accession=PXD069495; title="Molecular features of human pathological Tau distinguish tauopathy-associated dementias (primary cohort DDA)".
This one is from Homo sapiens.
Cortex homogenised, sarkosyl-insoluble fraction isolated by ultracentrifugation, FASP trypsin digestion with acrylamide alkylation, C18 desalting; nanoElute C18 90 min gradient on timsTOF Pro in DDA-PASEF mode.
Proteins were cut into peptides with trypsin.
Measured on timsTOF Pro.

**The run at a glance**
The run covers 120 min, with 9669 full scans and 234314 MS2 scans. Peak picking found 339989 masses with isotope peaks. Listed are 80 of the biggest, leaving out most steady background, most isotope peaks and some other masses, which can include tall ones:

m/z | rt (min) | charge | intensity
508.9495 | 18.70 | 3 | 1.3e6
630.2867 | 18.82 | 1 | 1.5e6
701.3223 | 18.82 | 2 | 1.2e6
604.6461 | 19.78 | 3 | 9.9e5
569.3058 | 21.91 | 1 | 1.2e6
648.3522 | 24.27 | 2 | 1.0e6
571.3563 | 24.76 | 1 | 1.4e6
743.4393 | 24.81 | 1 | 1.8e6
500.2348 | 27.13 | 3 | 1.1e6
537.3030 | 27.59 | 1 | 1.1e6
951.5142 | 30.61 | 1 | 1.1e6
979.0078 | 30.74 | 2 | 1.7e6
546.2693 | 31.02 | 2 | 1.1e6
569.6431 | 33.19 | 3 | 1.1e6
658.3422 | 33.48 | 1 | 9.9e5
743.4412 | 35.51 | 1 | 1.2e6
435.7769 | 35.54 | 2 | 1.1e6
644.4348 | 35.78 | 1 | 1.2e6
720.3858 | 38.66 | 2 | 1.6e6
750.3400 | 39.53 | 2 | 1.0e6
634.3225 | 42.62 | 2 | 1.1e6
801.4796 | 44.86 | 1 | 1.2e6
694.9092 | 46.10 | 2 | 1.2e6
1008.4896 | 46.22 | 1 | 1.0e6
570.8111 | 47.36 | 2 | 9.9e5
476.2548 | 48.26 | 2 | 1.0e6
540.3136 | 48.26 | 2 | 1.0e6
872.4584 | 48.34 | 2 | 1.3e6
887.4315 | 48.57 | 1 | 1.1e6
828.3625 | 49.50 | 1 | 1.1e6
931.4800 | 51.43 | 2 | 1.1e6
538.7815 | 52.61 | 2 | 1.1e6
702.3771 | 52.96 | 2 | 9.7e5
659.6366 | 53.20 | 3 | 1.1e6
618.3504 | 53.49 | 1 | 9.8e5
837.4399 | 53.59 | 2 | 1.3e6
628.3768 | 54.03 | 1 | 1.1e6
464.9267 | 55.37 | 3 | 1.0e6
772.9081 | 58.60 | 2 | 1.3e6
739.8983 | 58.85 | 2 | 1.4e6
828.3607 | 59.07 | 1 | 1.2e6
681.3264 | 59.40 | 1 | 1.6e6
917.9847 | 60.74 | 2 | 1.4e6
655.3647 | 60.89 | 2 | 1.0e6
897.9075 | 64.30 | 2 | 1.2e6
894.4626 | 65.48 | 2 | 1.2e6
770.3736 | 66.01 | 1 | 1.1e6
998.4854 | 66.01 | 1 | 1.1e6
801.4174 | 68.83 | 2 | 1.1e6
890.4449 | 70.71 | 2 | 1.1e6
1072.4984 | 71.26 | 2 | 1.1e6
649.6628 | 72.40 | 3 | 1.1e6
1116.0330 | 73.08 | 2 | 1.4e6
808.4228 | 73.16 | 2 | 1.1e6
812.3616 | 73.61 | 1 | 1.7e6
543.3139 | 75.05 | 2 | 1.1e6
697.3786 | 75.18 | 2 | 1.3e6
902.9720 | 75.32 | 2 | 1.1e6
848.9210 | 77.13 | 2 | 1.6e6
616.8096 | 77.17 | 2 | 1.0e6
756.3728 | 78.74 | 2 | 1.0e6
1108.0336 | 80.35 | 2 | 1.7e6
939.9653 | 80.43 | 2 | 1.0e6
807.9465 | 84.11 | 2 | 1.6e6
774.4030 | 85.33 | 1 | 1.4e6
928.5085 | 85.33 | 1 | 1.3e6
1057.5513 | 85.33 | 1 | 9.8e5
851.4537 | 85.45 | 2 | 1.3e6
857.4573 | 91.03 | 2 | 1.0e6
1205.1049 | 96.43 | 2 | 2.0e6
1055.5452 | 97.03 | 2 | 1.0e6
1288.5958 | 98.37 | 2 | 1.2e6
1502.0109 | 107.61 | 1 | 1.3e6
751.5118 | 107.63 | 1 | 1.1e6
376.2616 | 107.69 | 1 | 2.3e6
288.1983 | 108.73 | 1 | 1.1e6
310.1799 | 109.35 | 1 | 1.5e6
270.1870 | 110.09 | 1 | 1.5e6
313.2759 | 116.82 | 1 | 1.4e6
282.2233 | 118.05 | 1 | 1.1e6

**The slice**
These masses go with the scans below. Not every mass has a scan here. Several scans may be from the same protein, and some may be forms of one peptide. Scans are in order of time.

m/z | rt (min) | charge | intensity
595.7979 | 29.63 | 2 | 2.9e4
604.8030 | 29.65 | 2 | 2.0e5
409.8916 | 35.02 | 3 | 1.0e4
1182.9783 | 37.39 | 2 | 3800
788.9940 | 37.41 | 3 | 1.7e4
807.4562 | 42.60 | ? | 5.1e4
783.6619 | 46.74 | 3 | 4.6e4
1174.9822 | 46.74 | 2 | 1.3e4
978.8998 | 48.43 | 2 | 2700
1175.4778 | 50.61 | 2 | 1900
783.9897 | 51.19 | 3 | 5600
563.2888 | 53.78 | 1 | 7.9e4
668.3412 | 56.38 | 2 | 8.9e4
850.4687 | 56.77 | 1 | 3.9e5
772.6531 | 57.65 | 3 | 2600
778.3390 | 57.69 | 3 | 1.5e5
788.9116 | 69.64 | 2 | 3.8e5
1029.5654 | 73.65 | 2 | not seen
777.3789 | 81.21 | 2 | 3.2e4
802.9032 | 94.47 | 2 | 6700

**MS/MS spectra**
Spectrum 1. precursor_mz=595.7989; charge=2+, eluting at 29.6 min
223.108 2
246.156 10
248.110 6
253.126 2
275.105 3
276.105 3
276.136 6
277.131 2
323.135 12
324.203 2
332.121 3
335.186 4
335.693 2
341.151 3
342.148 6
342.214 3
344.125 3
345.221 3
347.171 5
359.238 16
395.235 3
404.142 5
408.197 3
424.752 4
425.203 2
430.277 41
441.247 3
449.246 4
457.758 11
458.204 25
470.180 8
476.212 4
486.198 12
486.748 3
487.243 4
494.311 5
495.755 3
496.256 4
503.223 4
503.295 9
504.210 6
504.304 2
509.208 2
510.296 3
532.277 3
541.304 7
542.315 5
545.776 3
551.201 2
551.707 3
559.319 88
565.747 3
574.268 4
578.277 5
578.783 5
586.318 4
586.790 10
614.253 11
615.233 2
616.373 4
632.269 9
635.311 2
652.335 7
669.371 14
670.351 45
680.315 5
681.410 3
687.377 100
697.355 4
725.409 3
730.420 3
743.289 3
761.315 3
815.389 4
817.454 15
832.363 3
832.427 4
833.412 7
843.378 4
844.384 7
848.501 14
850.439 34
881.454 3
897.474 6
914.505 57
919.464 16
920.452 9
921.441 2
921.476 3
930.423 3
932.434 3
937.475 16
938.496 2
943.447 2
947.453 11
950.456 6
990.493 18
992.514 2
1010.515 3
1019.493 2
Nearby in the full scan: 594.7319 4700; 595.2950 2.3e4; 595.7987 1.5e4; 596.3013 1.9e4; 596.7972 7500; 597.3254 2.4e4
Peptide: EAAS(-h2o)YQEALAR (60%) or E(-h2o)AASYQEALAR (10%)
Ion assignments under the best match:
- 246.16: y2
- 323.14: b4-H2O
- 335.19: y6-H2O²⁺
- 341.15: b4
- 342.21: y3-NH3
- 359.24: y3
- 430.28: y4
- 476.21: a5
- 486.20: b5-H2O
- 486.75: y9-H2O²⁺
- 487.24: y9-NH3²⁺
- 495.76: y9²⁺
- 496.26: y9²⁺+i
- 504.21: b5
- 541.30: y5-H2O
- 559.32: y5
- 586.79: parent-H2O²⁺
- 614.25: b6-H2O
- 615.23: b6-NH3
- 632.27: b6
- 669.37: y6-H2O
- 670.35: y6-NH3
- 687.38: y6
- 743.29: b7-H2O
- 761.32: b7
- 832.36: b8
- 832.43: y7-H2O
- 833.41: y7-NH3
- 850.44: y7
- 919.46: y8
- 990.49: y9

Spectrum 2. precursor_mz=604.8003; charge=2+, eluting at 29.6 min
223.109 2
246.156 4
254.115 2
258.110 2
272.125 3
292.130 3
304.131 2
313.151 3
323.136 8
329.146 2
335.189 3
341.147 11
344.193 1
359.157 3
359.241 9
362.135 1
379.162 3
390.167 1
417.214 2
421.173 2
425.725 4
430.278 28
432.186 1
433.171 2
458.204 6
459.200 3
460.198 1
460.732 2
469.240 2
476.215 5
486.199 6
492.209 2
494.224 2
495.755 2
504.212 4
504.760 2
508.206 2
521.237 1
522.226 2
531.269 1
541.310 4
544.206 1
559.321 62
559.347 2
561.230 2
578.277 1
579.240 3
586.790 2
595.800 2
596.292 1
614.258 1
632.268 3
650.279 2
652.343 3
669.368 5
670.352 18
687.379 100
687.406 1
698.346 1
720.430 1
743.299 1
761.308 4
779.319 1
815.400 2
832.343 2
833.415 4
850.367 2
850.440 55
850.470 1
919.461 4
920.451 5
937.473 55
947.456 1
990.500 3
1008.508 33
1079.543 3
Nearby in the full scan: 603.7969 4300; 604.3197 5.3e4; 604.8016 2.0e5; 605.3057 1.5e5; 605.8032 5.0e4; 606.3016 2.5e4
Peptide: EAASYQEALAR (99%)
Ion assignments:
- 246.16: y2
- 254.12: b3-H2O
- 258.11: int(QE)
- 272.13: b3
- 292.13: int(YQ)
- 329.15: int(QEA)
- 335.19: y6-H2O²⁺
- 341.15: b4-H2O
- 344.19: y6²⁺
- 359.16: b4
- 359.24: y3
- 379.16: int(SYQ)
- 417.21: y7-NH3²⁺
- 421.17: int(YQE)
- 425.73: y7²⁺
- 430.28: y4
- 460.73: y8-NH3²⁺
- 469.24: y8²⁺
- 492.21: int(YQEA)
- 495.76: y9-H2O²⁺
- 504.21: b5-H2O
- 504.76: y9²⁺
- 508.21: int(SYQE)
- 531.27: y10-H2O²⁺
- 541.31: y5-H2O
- 559.32: y5
- 595.80: parent-H2O²⁺
- 596.29: parent-NH3²⁺
- 632.27: b6-H2O
- 650.28: b6
- 669.37: y6-H2O
- 670.35: y6-NH3
- 687.38: y6
- 761.31: b7-H2O
- 779.32: b7
- 832.34: b8-H2O
- 833.42: y7-NH3
- 850.44: y7
- 919.46: y8-H2O
- 920.45: y8-NH3
- 937.47: y8
- 990.50: y9-H2O
- 1008.51: y9
- 1079.54: y10

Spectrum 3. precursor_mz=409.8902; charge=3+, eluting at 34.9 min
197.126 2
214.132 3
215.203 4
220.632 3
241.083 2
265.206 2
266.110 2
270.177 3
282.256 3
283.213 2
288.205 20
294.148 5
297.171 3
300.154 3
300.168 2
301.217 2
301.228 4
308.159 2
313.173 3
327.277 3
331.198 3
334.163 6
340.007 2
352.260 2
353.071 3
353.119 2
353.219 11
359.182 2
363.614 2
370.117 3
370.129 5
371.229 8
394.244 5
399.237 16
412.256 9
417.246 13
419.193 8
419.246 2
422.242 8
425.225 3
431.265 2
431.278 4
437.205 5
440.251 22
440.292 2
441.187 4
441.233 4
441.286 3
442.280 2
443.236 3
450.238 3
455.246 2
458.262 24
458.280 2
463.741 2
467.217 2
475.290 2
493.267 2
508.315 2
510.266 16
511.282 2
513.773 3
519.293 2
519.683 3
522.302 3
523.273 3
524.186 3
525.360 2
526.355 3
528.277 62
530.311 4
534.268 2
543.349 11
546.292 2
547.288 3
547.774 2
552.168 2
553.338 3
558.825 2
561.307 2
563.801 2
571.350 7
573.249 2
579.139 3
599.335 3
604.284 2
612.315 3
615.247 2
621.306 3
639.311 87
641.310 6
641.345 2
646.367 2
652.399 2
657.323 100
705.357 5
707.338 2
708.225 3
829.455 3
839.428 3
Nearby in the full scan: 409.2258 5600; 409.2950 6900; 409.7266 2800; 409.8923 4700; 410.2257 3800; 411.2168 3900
Peptide: unidentified

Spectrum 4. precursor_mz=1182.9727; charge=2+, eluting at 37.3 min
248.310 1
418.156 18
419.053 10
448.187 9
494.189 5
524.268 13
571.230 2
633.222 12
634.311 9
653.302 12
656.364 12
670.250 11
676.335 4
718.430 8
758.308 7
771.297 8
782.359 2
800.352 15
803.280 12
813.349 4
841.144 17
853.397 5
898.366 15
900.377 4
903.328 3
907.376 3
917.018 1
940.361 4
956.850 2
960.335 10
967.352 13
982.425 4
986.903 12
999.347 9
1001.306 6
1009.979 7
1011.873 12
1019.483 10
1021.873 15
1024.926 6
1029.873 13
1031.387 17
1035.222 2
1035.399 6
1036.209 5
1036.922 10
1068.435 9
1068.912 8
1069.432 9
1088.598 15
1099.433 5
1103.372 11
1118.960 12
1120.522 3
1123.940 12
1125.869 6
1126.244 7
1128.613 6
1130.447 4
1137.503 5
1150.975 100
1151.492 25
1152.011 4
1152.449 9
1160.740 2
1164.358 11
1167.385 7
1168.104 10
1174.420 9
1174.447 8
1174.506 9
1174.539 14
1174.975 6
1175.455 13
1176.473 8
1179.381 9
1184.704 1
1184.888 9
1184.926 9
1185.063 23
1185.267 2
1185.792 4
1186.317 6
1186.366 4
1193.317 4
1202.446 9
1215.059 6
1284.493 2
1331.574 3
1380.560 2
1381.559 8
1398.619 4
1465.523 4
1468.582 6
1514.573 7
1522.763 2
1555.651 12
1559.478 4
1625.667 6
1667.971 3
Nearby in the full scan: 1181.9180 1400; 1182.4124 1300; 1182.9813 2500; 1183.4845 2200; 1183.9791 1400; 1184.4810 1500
Peptide: TQYEAM(ox)ASSNM(ox)HEAEEWYR (90%)
Ion assignments:
- 524.27: y3
- 653.30: y4
- 782.36: y5
- 813.35: y13²⁺
- 853.40: y6
- 898.37: b8
- 982.43: y7
- 986.90: y16²⁺
- 1068.44: y17²⁺
- 1099.43: b10
- 1123.94: y18-NH3²⁺
- 1174.45: parent-NH3²⁺
- 1380.56: y10
- 1625.67: y13

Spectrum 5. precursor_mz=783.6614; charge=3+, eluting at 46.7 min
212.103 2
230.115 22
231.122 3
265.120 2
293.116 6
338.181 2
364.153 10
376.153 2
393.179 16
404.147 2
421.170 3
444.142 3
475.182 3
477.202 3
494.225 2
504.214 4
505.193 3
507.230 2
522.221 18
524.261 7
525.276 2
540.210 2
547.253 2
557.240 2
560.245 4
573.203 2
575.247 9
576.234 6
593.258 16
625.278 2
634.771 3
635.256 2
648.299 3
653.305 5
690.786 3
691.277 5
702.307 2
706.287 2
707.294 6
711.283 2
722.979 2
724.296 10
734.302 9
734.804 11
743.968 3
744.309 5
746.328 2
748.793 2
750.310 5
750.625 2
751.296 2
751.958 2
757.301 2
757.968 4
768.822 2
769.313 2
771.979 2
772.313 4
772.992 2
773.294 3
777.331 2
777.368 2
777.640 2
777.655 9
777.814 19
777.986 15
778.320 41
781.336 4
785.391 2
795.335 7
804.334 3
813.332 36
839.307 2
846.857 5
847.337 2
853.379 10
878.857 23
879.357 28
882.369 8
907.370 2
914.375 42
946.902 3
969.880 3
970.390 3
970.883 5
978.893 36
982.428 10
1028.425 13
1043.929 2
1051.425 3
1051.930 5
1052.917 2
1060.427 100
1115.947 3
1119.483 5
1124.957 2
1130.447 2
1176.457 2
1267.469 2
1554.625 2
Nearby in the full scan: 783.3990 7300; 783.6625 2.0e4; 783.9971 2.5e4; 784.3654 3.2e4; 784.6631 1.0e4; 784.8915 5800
Compared with scan 4, this peptide measures about 15.97 Da lighter. Recurring here: scan 4's y3, y4, y6, y7 and y13²⁺. Shifted by that mass, divided by the ion's charge: that scan's y17²⁺ to 1060.43.
Peptide: TQYEAMASSNM(ox)HEAEEWYR (99%)
Ion assignments:
- 212.10: b2-H2O
- 230.12: b2
- 265.12: int(YE-CO)
- 293.12: int(YE)
- 338.18: y2
- 364.15: int(YEA)
- 376.15: b3-NH3
- 393.18: b3
- 421.17: int(QYE)
- 494.23: a4
- 504.21: b4-H2O
- 505.19: b4-NH3
- 507.23: y3-NH3
- 522.22: b4
- 524.26: y3
- 560.25: y8²⁺
- 575.25: b5-H2O
- 576.23: b5-NH3
- 593.26: b5
- 653.31: y4
- 690.79: y10²⁺
- 702.31: y11-CH4SO²⁺
- 706.29: b6-H2O
- 724.30: b6
- 734.30: y11²⁺
- 734.80: y11²⁺+i
- 748.79: b13²⁺
- 768.82: y12-H2O²⁺
- 769.31: y12-NH3²⁺
- 777.33: b7-H2O
- 777.66: parent-H2O³⁺
- 777.81: y12²⁺
- 777.99: parent-NH3³⁺
- 778.32: parent-NH3³⁺+i
- 781.34: y13-CH4SO²⁺
- 795.34: b7
- 804.33: y13-H2O²⁺
- 813.33: y13²⁺
- 846.86: y14-CH4SO²⁺
- 853.38: y6
- 878.86: y14²⁺
- 879.36: y14²⁺+i
- 882.37: b8
- 914.38: y15²⁺
- 946.90: y16-CH4SO²⁺
- 969.88: y16-H2O²⁺
- 970.39: y16-NH3²⁺
- 970.88: y16-NH3²⁺+i
- 978.89: y16²⁺
- 982.43: y7
- 1028.43: y17-CH4SO²⁺
- 1051.43: y17-H2O²⁺
- 1051.93: y17-H2O²⁺+i
- 1060.43: y17²⁺
- 1115.95: y18-NH3²⁺
- 1119.48: y8
- 1554.63: y12

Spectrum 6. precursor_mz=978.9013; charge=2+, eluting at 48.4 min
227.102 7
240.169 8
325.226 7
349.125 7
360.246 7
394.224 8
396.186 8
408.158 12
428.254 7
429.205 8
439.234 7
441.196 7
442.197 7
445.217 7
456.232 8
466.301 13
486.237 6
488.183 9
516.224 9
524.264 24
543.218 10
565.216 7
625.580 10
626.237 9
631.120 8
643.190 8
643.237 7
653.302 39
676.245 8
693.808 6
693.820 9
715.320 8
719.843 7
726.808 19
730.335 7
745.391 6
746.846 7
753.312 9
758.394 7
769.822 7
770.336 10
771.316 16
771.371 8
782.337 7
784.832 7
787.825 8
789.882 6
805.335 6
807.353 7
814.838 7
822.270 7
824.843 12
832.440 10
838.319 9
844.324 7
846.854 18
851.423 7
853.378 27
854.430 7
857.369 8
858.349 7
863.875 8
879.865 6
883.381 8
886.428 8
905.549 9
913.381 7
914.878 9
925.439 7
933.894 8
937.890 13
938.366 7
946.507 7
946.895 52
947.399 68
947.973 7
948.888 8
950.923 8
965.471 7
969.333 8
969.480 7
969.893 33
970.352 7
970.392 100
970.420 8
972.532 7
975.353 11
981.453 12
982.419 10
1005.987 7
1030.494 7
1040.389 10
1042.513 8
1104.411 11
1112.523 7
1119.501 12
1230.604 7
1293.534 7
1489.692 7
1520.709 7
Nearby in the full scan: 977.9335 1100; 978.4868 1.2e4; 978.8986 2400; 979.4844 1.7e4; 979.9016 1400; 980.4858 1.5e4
Against scan 5, this peptide measures about 392.17 Da lighter. Recurring here: that scan's y3, y4, y6, y7 and y8.
Peptide: EAM(ox)ASSNMHEAEEWYR (90%) or EAMASSNM(ox)HEAEEWYR (5%)
Ion assignments under the best match:
- 488.18: b9²⁺
- 524.26: y3
- 653.30: y4
- 769.82: y12²⁺
- 782.34: y5
- 805.34: y13²⁺
- 838.32: b8
- 853.38: y6
- 946.90: parent-CH4SO²⁺
- 947.40: parent-CH4SO²⁺+i
- 969.89: parent-H2O²⁺
- 970.39: parent-NH3²⁺
- 975.35: b9
- 982.42: y7
- 1104.41: b10
- 1119.50: y8

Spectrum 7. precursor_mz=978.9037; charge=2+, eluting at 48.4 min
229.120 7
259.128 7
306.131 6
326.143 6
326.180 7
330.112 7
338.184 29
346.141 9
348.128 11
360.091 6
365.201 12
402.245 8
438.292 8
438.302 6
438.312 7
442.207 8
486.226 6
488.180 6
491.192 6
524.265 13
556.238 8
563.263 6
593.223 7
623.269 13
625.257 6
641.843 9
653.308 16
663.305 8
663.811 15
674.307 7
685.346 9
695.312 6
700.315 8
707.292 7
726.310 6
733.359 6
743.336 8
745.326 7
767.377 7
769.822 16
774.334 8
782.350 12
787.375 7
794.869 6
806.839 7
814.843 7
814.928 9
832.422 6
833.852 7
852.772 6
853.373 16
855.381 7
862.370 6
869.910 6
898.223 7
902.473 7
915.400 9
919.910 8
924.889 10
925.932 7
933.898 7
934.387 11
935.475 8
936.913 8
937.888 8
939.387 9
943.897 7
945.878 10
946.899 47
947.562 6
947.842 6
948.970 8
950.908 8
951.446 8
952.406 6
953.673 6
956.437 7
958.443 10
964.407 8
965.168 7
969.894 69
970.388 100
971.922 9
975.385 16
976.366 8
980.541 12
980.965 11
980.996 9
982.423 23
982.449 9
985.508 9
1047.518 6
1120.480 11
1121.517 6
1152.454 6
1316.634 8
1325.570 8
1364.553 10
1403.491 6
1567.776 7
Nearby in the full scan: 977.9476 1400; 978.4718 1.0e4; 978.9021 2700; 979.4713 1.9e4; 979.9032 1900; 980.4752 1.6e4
Same precursor as scan 6 and at about the same time. Recurring here: that scan's b9²⁺, y3, y4, y5, y6, y7 and y12²⁺.
Peptide: EAM(ox)ASSNMHEAEEWYR (99%)
Ion assignments:
- 330.11: b3-H2O
- 338.18: y2
- 348.13: b3
- 488.18: b9²⁺
- 524.27: y3
- 593.22: b6
- 653.31: y4
- 726.31: y11²⁺
- 769.82: y12²⁺
- 782.35: y5
- 853.37: y6
- 946.90: parent-CH4SO²⁺
- 964.41: y7-H2O
- 969.89: parent-H2O²⁺
- 970.39: parent-NH3²⁺
- 975.39: b9
- 982.42: y7
- 1364.55: y10

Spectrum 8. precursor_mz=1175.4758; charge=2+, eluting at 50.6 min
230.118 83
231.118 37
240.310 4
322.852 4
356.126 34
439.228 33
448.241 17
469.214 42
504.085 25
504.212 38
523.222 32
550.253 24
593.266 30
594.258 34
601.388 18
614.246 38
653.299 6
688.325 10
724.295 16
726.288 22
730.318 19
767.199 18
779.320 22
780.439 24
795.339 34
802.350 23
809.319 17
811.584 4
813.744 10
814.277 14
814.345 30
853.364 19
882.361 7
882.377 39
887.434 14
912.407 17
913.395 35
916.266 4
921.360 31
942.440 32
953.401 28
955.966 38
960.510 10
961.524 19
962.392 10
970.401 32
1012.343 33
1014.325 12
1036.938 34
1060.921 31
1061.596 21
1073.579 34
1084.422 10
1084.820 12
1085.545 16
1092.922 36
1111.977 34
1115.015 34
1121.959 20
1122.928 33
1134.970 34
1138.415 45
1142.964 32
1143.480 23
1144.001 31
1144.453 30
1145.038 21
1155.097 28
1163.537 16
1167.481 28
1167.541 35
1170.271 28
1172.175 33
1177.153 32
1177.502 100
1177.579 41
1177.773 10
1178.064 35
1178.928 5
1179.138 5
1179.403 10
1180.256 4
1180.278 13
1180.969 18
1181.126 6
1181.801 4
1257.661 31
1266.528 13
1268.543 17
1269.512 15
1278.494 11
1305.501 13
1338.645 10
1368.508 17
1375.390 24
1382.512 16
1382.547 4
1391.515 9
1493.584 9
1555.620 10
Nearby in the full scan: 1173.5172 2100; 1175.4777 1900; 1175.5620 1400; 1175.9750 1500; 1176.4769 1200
Peptide: TQYEAMASSN(deam)M(ox)HEAEEWYR (35%)
Ion assignments:
- 504.21: b4-H2O
- 593.27: b5
- 653.30: y4
- 724.30: b6
- 726.29: y11-NH3²⁺
- 795.34: b7
- 882.36: b8
- 970.40: y16-H2O²⁺
- 1060.92: y17²⁺
- 1084.42: b10
- 1143.48: parent-CH4SO²⁺
- 1266.53: y9
- 1368.51: b12
- 1555.62: y12

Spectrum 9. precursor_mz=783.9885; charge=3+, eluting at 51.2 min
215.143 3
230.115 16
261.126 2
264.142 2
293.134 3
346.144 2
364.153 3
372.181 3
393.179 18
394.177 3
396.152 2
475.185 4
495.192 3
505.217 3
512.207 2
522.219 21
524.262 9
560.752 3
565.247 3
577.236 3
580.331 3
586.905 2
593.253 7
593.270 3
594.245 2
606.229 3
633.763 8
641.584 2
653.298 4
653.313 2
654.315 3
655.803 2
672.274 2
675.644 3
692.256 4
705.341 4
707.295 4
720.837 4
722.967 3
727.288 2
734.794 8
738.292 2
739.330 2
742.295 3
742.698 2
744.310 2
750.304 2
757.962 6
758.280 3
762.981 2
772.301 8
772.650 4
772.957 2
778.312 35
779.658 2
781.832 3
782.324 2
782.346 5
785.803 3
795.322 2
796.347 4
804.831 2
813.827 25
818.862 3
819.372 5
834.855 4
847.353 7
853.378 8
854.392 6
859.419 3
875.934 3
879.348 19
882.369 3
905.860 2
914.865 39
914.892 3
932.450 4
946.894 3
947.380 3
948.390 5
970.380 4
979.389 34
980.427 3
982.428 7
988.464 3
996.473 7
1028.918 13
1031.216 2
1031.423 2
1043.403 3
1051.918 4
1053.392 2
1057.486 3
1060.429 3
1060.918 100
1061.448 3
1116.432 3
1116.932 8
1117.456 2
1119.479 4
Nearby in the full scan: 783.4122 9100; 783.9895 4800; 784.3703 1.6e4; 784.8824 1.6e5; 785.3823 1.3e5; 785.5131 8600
Against scan 5, this peptide measures about 0.98 Da heavier. The peaks in common include scan 5's b5, b7, b8, y3, y4, y6, y7 and y8. Shifted by that mass, divided by the ion's charge: that scan's y11²⁺ to 734.79, y12²⁺ to 778.31, y13²⁺ to 813.83, y14²⁺ to 879.35, y15²⁺ to 914.87.
Peptide: TQYEAMASSN(deam)M(ox)HEAEEWYR (95%)
Ion assignments:
- 230.12: b2
- 364.15: int(YEA)
- 393.18: b3
- 495.19: int(YEAM)
- 522.22: b4
- 524.26: y3
- 593.25: b5
- 633.76: y9²⁺
- 653.30: y4
- 734.79: y11²⁺
- 750.30: y18³⁺
- 778.31: y12²⁺
- 781.83: y13-CH4SO²⁺
- 782.35: y5
- 795.32: b7
- 804.83: y13-H2O²⁺
- 813.83: y13²⁺
- 847.35: y14-CH4SO²⁺
- 853.38: y6
- 879.35: y14²⁺
- 882.37: b8
- 905.86: y15-H2O²⁺
- 914.87: y15²⁺
- 970.38: y16-H2O²⁺
- 979.39: y16²⁺
- 982.43: y7
- 1028.92: y17-CH4SO²⁺
- 1051.92: y17-H2O²⁺
- 1060.92: y17²⁺
- 1116.43: y18-NH3²⁺
- 1116.93: y18-NH3²⁺+i
- 1119.48: y8

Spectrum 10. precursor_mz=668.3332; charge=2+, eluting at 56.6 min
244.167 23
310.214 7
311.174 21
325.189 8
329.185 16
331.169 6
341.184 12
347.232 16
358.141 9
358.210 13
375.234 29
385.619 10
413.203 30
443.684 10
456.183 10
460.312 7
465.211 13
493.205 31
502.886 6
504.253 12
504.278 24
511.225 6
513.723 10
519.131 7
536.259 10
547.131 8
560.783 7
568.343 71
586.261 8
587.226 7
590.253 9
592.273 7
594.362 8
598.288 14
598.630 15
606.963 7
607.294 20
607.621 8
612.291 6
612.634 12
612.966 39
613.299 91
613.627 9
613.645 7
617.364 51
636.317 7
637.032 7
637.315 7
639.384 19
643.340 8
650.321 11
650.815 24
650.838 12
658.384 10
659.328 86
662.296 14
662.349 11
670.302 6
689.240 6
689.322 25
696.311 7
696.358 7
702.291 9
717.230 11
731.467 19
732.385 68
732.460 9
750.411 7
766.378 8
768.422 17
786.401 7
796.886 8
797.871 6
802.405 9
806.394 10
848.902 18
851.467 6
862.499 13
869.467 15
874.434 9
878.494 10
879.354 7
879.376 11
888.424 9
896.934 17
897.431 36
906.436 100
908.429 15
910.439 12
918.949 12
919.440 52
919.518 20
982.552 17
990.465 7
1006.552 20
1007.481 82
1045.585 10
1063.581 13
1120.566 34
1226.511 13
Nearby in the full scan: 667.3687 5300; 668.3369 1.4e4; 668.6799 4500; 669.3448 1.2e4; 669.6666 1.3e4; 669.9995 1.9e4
Peptide: QSLTC(pam)DLESLR (99%)
Ion assignments:
- 311.17: b3-H2O
- 329.19: b3
- 358.21: y3-NH3
- 375.23: y3
- 413.20: b4-NH3
- 504.25: y8²⁺
- 504.28: y4
- 560.78: y9²⁺
- 586.26: b5-H2O
- 617.36: y5
- 659.33: parent-H2O²⁺
- 732.39: y6
- 888.42: y7-H2O
- 906.44: y7
- 990.47: y8-NH3
- 1007.48: y8
- 1120.57: y9

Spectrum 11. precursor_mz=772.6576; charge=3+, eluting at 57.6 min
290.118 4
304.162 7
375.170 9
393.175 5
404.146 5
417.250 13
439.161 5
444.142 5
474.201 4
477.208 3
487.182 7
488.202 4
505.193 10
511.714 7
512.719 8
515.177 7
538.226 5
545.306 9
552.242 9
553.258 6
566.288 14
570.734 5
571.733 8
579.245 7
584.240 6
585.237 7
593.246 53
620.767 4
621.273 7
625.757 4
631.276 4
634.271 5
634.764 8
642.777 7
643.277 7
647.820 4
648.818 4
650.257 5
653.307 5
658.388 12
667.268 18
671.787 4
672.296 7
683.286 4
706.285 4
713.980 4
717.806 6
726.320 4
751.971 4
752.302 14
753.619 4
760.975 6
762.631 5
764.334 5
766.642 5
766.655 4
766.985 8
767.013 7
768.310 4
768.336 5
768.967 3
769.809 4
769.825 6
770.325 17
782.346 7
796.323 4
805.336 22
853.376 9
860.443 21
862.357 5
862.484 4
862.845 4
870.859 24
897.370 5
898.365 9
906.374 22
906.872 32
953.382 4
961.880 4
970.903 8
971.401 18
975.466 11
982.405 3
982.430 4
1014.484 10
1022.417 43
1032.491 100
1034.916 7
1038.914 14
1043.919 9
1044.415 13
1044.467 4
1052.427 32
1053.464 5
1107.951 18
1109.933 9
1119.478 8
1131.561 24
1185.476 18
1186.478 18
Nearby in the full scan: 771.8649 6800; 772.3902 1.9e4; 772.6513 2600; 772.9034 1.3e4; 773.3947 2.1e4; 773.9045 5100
Compared with scan 5, the neutral mass is about 33.01 Da lighter. The peaks in common include scan 5's y4, y6, y7 and y8.
Peptide: TQ(-nh3)YEAMASSNMHEAEEWYR (70%)
Ion assignments:
- 290.12: int(MAS)
- 404.15: int(Q(-nh3)YE)
- 487.18: b4-H2O
- 505.19: b4
- 625.76: y9²⁺
- 653.31: y4
- 764.33: y5-H2O
- 766.64: parent-H2O³⁺
- 766.99: parent-NH3³⁺
- 769.83: y12²⁺
- 782.35: y5
- 796.32: y13-H2O²⁺
- 805.34: y13²⁺
- 853.38: y6
- 862.36: y14-NH3²⁺
- 870.86: y14²⁺
- 897.37: y15-H2O²⁺
- 906.37: y15²⁺
- 906.87: y15²⁺+i
- 961.88: y16-H2O²⁺
- 970.90: y16²⁺
- 971.40: y16²⁺+i
- 982.43: y7
- 1043.92: y17-NH3²⁺
- 1044.42: y17-NH3²⁺+i
- 1052.43: y17²⁺
- 1107.95: y18²⁺
- 1119.48: y8

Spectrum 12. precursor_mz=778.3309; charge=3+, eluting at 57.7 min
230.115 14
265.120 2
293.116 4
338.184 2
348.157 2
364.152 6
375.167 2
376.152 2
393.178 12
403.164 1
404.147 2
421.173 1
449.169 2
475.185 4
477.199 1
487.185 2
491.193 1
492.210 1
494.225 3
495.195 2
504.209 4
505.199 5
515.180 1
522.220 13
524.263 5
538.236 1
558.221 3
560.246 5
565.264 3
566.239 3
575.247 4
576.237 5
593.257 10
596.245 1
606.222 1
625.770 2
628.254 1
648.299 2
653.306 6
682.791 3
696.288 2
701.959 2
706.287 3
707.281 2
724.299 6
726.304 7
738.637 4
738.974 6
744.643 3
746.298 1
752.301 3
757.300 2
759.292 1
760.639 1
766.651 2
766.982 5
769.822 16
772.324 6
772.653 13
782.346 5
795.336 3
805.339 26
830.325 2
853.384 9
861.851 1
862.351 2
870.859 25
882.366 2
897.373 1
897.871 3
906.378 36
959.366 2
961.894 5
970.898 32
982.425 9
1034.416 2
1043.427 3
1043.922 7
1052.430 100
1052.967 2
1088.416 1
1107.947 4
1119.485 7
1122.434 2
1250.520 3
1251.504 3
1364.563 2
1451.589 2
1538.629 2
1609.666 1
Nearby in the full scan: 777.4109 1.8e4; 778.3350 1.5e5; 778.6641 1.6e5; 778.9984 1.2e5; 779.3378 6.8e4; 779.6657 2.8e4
Compared with scan 5, this peptide measures about 15.99 Da lighter. The peaks in common include that scan's b8, y2, y3, y4, y6, y7, y8 and y8²⁺. Shifted by that mass, divided by the ion's charge: that scan's y10²⁺ to 682.79, y11²⁺ to 726.30, y12 to 1538.63, y12²⁺ to 769.82, y13²⁺ to 805.34.
Peptide: TQYEAMASSNMHEAEEWYR (99%)
Ion assignments:
- 230.12: b2
- 265.12: int(YE-CO)
- 293.12: int(YE)
- 338.18: y2
- 364.15: int(YEA)
- 375.17: b3-H2O
- 376.15: b3-NH3
- 393.18: b3
- 403.16: int(EAMA)
- 421.17: int(QYE)
- 492.21: int(QYEA)
- 494.23: a4
- 495.20: int(YEAM)
- 504.21: b4-H2O
- 505.20: b4-NH3
- 522.22: b4
- 524.26: y3
- 560.25: y8²⁺
- 565.26: a5
- 575.25: b5-H2O
- 576.24: b5-NH3
- 593.26: b5
- 625.77: y9²⁺
- 653.31: y4
- 682.79: y10²⁺
- 701.96: y17³⁺
- 706.29: b6-H2O
- 724.30: b6
- 726.30: y11²⁺
- 744.64: y18³⁺
- 769.82: y12²⁺
- 772.32: parent-H2O³⁺
- 772.65: parent-NH3³⁺
- 782.35: y5
- 795.34: b7
- 805.34: y13²⁺
- 853.38: y6
- 861.85: y14-H2O²⁺
- 862.35: y14-NH3²⁺
- 870.86: y14²⁺
- 882.37: b8
- 897.37: y15-H2O²⁺
- 897.87: y15-NH3²⁺
- 906.38: y15²⁺
- 961.89: y16-H2O²⁺
- 970.90: y16²⁺
- 982.43: y7
- 1043.43: y17-H2O²⁺
- 1043.92: y17-NH3²⁺
- 1052.43: y17²⁺
- 1107.95: y18-NH3²⁺
- 1119.49: y8
- 1250.52: y9
- 1364.56: y10
- 1451.59: y11
- 1538.63: y12
- 1609.67: y13

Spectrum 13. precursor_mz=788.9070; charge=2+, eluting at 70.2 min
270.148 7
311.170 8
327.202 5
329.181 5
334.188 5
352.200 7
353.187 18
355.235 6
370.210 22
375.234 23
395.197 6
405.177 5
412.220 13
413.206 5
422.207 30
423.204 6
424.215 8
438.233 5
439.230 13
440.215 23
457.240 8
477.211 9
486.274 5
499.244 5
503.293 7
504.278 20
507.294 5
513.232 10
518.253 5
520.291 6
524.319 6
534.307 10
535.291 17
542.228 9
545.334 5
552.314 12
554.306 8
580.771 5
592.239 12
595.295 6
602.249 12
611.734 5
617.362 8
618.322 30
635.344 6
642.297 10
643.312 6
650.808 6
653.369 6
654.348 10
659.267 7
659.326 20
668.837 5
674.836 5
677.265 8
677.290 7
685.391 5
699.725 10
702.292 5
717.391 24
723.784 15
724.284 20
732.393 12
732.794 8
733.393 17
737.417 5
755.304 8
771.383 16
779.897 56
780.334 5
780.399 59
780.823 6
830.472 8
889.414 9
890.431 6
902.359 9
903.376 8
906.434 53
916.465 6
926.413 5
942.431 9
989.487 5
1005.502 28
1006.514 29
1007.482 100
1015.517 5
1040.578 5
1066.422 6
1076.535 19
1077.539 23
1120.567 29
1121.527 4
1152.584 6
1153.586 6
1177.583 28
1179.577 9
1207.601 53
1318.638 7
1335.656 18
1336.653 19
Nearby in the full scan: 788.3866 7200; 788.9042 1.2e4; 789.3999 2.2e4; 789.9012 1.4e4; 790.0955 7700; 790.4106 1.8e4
Relative to scan 10, the neutral mass is about 241.15 Da heavier. Shared peaks include scan 10's y3, y4, y5, y6, y7, y8 and y9.
Peptide: QLQSLTC(pam)DLESLR (99%)
Ion assignments:
- 311.17: int(LQS-H2O)
- 329.18: int(LQS)
- 352.20: b3-H2O
- 370.21: b3
- 375.23: y3
- 439.23: b4-H2O
- 440.22: b4-NH3
- 457.24: b4
- 504.28: y4
- 552.31: b5-H2O
- 595.30: y10-H2O²⁺
- 617.36: y5
- 653.37: b6-H2O
- 654.35: b6-NH3
- 659.33: y11-H2O²⁺
- 732.39: y6
- 779.90: parent-H2O²⁺
- 780.40: parent-NH3²⁺
- 889.41: y7-NH3
- 906.43: y7
- 942.43: b8-H2O
- 1007.48: y8
- 1120.57: y9
- 1207.60: y10
- 1318.64: y11-NH3
- 1335.66: y11
- 1336.65: y11+i

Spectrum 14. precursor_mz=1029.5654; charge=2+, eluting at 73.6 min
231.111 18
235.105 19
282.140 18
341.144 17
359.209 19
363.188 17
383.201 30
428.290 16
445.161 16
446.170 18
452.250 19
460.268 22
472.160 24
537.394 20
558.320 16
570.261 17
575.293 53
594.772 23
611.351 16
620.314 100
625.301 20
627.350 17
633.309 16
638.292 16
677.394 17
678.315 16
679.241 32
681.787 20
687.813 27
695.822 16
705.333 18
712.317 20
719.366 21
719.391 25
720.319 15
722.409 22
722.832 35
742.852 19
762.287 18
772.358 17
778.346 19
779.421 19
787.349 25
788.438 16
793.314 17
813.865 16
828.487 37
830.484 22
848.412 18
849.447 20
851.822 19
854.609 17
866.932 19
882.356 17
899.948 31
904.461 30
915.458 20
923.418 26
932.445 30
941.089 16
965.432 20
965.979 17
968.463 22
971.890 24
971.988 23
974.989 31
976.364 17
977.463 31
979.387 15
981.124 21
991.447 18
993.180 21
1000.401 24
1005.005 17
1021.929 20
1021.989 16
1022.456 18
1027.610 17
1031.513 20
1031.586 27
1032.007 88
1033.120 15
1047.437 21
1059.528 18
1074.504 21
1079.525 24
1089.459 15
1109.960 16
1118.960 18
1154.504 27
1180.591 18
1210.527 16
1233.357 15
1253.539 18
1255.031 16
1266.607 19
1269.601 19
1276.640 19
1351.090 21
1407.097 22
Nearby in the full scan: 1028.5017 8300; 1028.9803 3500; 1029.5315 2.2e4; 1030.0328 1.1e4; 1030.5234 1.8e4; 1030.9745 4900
Peptide: (pyro)-QQVHVELDVAKPDLTAALK (60%)
Ion assignments:
- 575.29: b5
- 828.49: y8
- 932.45: b8
- 1027.61: y10
- 1031.51: b9

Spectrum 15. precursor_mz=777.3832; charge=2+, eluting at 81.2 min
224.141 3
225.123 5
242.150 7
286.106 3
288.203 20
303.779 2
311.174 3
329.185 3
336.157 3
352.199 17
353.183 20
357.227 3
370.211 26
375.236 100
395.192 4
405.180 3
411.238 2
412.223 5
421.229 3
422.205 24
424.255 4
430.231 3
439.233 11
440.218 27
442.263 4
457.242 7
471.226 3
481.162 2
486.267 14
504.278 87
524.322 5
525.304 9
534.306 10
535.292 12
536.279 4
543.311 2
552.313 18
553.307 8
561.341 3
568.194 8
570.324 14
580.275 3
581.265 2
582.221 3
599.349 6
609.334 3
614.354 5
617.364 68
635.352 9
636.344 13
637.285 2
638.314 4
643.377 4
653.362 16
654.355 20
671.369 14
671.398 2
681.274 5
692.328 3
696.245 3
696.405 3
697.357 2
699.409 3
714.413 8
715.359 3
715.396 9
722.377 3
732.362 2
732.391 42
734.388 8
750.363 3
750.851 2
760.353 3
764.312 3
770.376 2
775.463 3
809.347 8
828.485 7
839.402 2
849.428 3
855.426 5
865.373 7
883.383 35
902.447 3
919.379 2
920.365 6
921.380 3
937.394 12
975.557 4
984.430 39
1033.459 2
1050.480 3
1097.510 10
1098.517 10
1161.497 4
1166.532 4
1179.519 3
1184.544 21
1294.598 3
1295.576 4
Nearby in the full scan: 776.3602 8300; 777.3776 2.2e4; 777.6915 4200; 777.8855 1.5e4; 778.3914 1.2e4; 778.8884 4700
Relative to scan 13, the neutral mass is about 23.05 Da lighter. The peaks in common include scan 13's b3, b4, y3, y4, y5 and y6. Shifted by that mass: that scan's y7 to 883.38, y8 to 984.43, y9 to 1097.51, y10 to 1184.54.
Peptide: QLQSLTC(triox)DLESLR (90%)
Ion assignments:
- 224.14: b2-H2O
- 225.12: b2-NH3
- 242.15: b2
- 288.20: y2
- 311.17: int(LQS-H2O)
- 329.19: int(LQS)
- 352.20: b3-H2O
- 353.18: b3-NH3
- 357.23: y3-H2O
- 370.21: b3
- 375.24: y3
- 430.23: int(QSLT)
- 439.23: b4-H2O
- 440.22: b4-NH3
- 442.26: int(LQSL)
- 457.24: b4
- 481.16: int(LTC(triox)D)
- 486.27: y4-H2O
- 504.28: y4
- 552.31: b5-H2O
- 570.32: b5
- 599.35: y5-H2O
- 617.36: y5
- 643.38: a6
- 653.36: b6-H2O
- 671.37: b6
- 715.36: y6-NH3
- 732.39: y6
- 865.37: y7-H2O
- 883.38: y7
- 919.38: b8-H2O
- 920.37: b8-NH3
- 937.39: b8
- 984.43: y8
- 1033.46: b9-NH3
- 1050.48: b9
- 1097.51: y9
- 1098.52: y9+i
- 1161.50: b10-H2O
- 1166.53: y10-H2O
- 1179.52: b10
- 1184.54: y10
- 1294.60: y11-H2O
- 1295.58: y11-NH3

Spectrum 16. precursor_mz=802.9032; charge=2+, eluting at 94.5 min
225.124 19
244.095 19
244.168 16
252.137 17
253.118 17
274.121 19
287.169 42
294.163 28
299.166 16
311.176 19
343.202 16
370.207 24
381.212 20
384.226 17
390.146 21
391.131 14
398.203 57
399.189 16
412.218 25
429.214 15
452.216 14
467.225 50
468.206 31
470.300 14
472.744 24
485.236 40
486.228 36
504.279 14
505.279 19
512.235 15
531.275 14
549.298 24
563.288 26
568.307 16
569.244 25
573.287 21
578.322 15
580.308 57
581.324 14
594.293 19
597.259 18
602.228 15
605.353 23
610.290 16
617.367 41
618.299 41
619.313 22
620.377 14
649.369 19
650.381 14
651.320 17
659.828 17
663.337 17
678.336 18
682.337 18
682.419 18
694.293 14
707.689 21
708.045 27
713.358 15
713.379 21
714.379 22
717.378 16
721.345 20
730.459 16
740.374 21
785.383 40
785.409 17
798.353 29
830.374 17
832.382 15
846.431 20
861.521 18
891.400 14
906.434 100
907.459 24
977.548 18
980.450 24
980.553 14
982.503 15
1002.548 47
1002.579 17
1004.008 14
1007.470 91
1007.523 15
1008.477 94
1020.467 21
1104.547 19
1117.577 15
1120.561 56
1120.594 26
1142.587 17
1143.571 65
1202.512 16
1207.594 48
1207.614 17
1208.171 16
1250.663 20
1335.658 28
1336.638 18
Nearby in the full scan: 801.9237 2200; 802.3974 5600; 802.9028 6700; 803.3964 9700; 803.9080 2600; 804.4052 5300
Relative to scan 13, this peptide measures about 27.99 Da heavier. Recurring here: scan 13's y4, y5, y7, y8, y9, y10 and y11. Shifted by that mass: scan 13's b3 to 398.20, b4 to 485.24.
Peptide: (fo)-QLQSLTC(pam)DLESLR (85%)
Ion assignments:
- 252.14: b2-H2O
- 253.12: b2-NH3
- 370.21: a3
- 391.13: int(TC(pam)D)
- 398.20: b3
- 467.23: b4-H2O
- 468.21: b4-NH3
- 485.24: b4
- 504.28: y4
- 580.31: b5-H2O
- 617.37: y5
- 659.83: y11-NH3²⁺
- 682.34: b6-NH3
- 714.38: y6-H2O
- 906.43: y7
- 1007.47: y8
- 1008.48: y8+i
- 1120.56: y9
- 1207.59: y10
- 1335.66: y11

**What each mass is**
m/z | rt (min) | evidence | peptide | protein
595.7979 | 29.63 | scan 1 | EAAS(-h2o)YQEALAR (uncertain) | GFAP, if the peptide is right
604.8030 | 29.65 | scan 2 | EAASYQEALAR | GFAP
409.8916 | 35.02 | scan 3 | unassigned | -
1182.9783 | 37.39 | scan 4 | TQYEAM(ox)ASSNM(ox)HEAEEWYR | GFAP
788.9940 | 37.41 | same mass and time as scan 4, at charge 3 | TQYEAM(ox)ASSNM(ox)HEAEEWYR | GFAP
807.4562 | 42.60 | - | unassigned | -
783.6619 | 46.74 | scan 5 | TQYEAMASSNM(ox)HEAEEWYR | GFAP
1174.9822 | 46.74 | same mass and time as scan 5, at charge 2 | TQYEAMASSNM(ox)HEAEEWYR | GFAP
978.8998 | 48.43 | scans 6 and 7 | EAM(ox)ASSNMHEAEEWYR | GFAP
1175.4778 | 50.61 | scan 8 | TQYEAMASSN(deam)M(ox)HEAEEWYR (only a guess) | GFAP, if the peptide is right
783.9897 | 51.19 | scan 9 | TQYEAMASSN(deam)M(ox)HEAEEWYR | GFAP
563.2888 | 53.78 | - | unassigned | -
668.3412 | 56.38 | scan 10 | QSLTC(pam)DLESLR | GFAP
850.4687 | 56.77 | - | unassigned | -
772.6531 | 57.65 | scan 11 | TQ(-nh3)YEAMASSNMHEAEEWYR (uncertain) | GFAP, if the peptide is right
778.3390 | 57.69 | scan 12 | TQYEAMASSNMHEAEEWYR | GFAP
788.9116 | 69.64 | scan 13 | QLQSLTC(pam)DLESLR | GFAP
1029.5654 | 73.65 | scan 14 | (pyro)-QQVHVELDVAKPDLTAALK (uncertain) | GFAP, if the peptide is right
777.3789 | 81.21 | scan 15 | QLQSLTC(triox)DLESLR | GFAP
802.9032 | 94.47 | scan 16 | (fo)-QLQSLTC(pam)DLESLR | GFAP

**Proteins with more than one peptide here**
- Scans 2, 4, 5, 6, 7, 9, 10, 12, 13, 15 and 16: 5 peptides of Glial fibrillary acidic protein (GFAP, P14136). These scans cover residues 240-258, 288-300 and 320-330 of its 432 residues. Scans 1, 8, 11 and 14 may belong here too.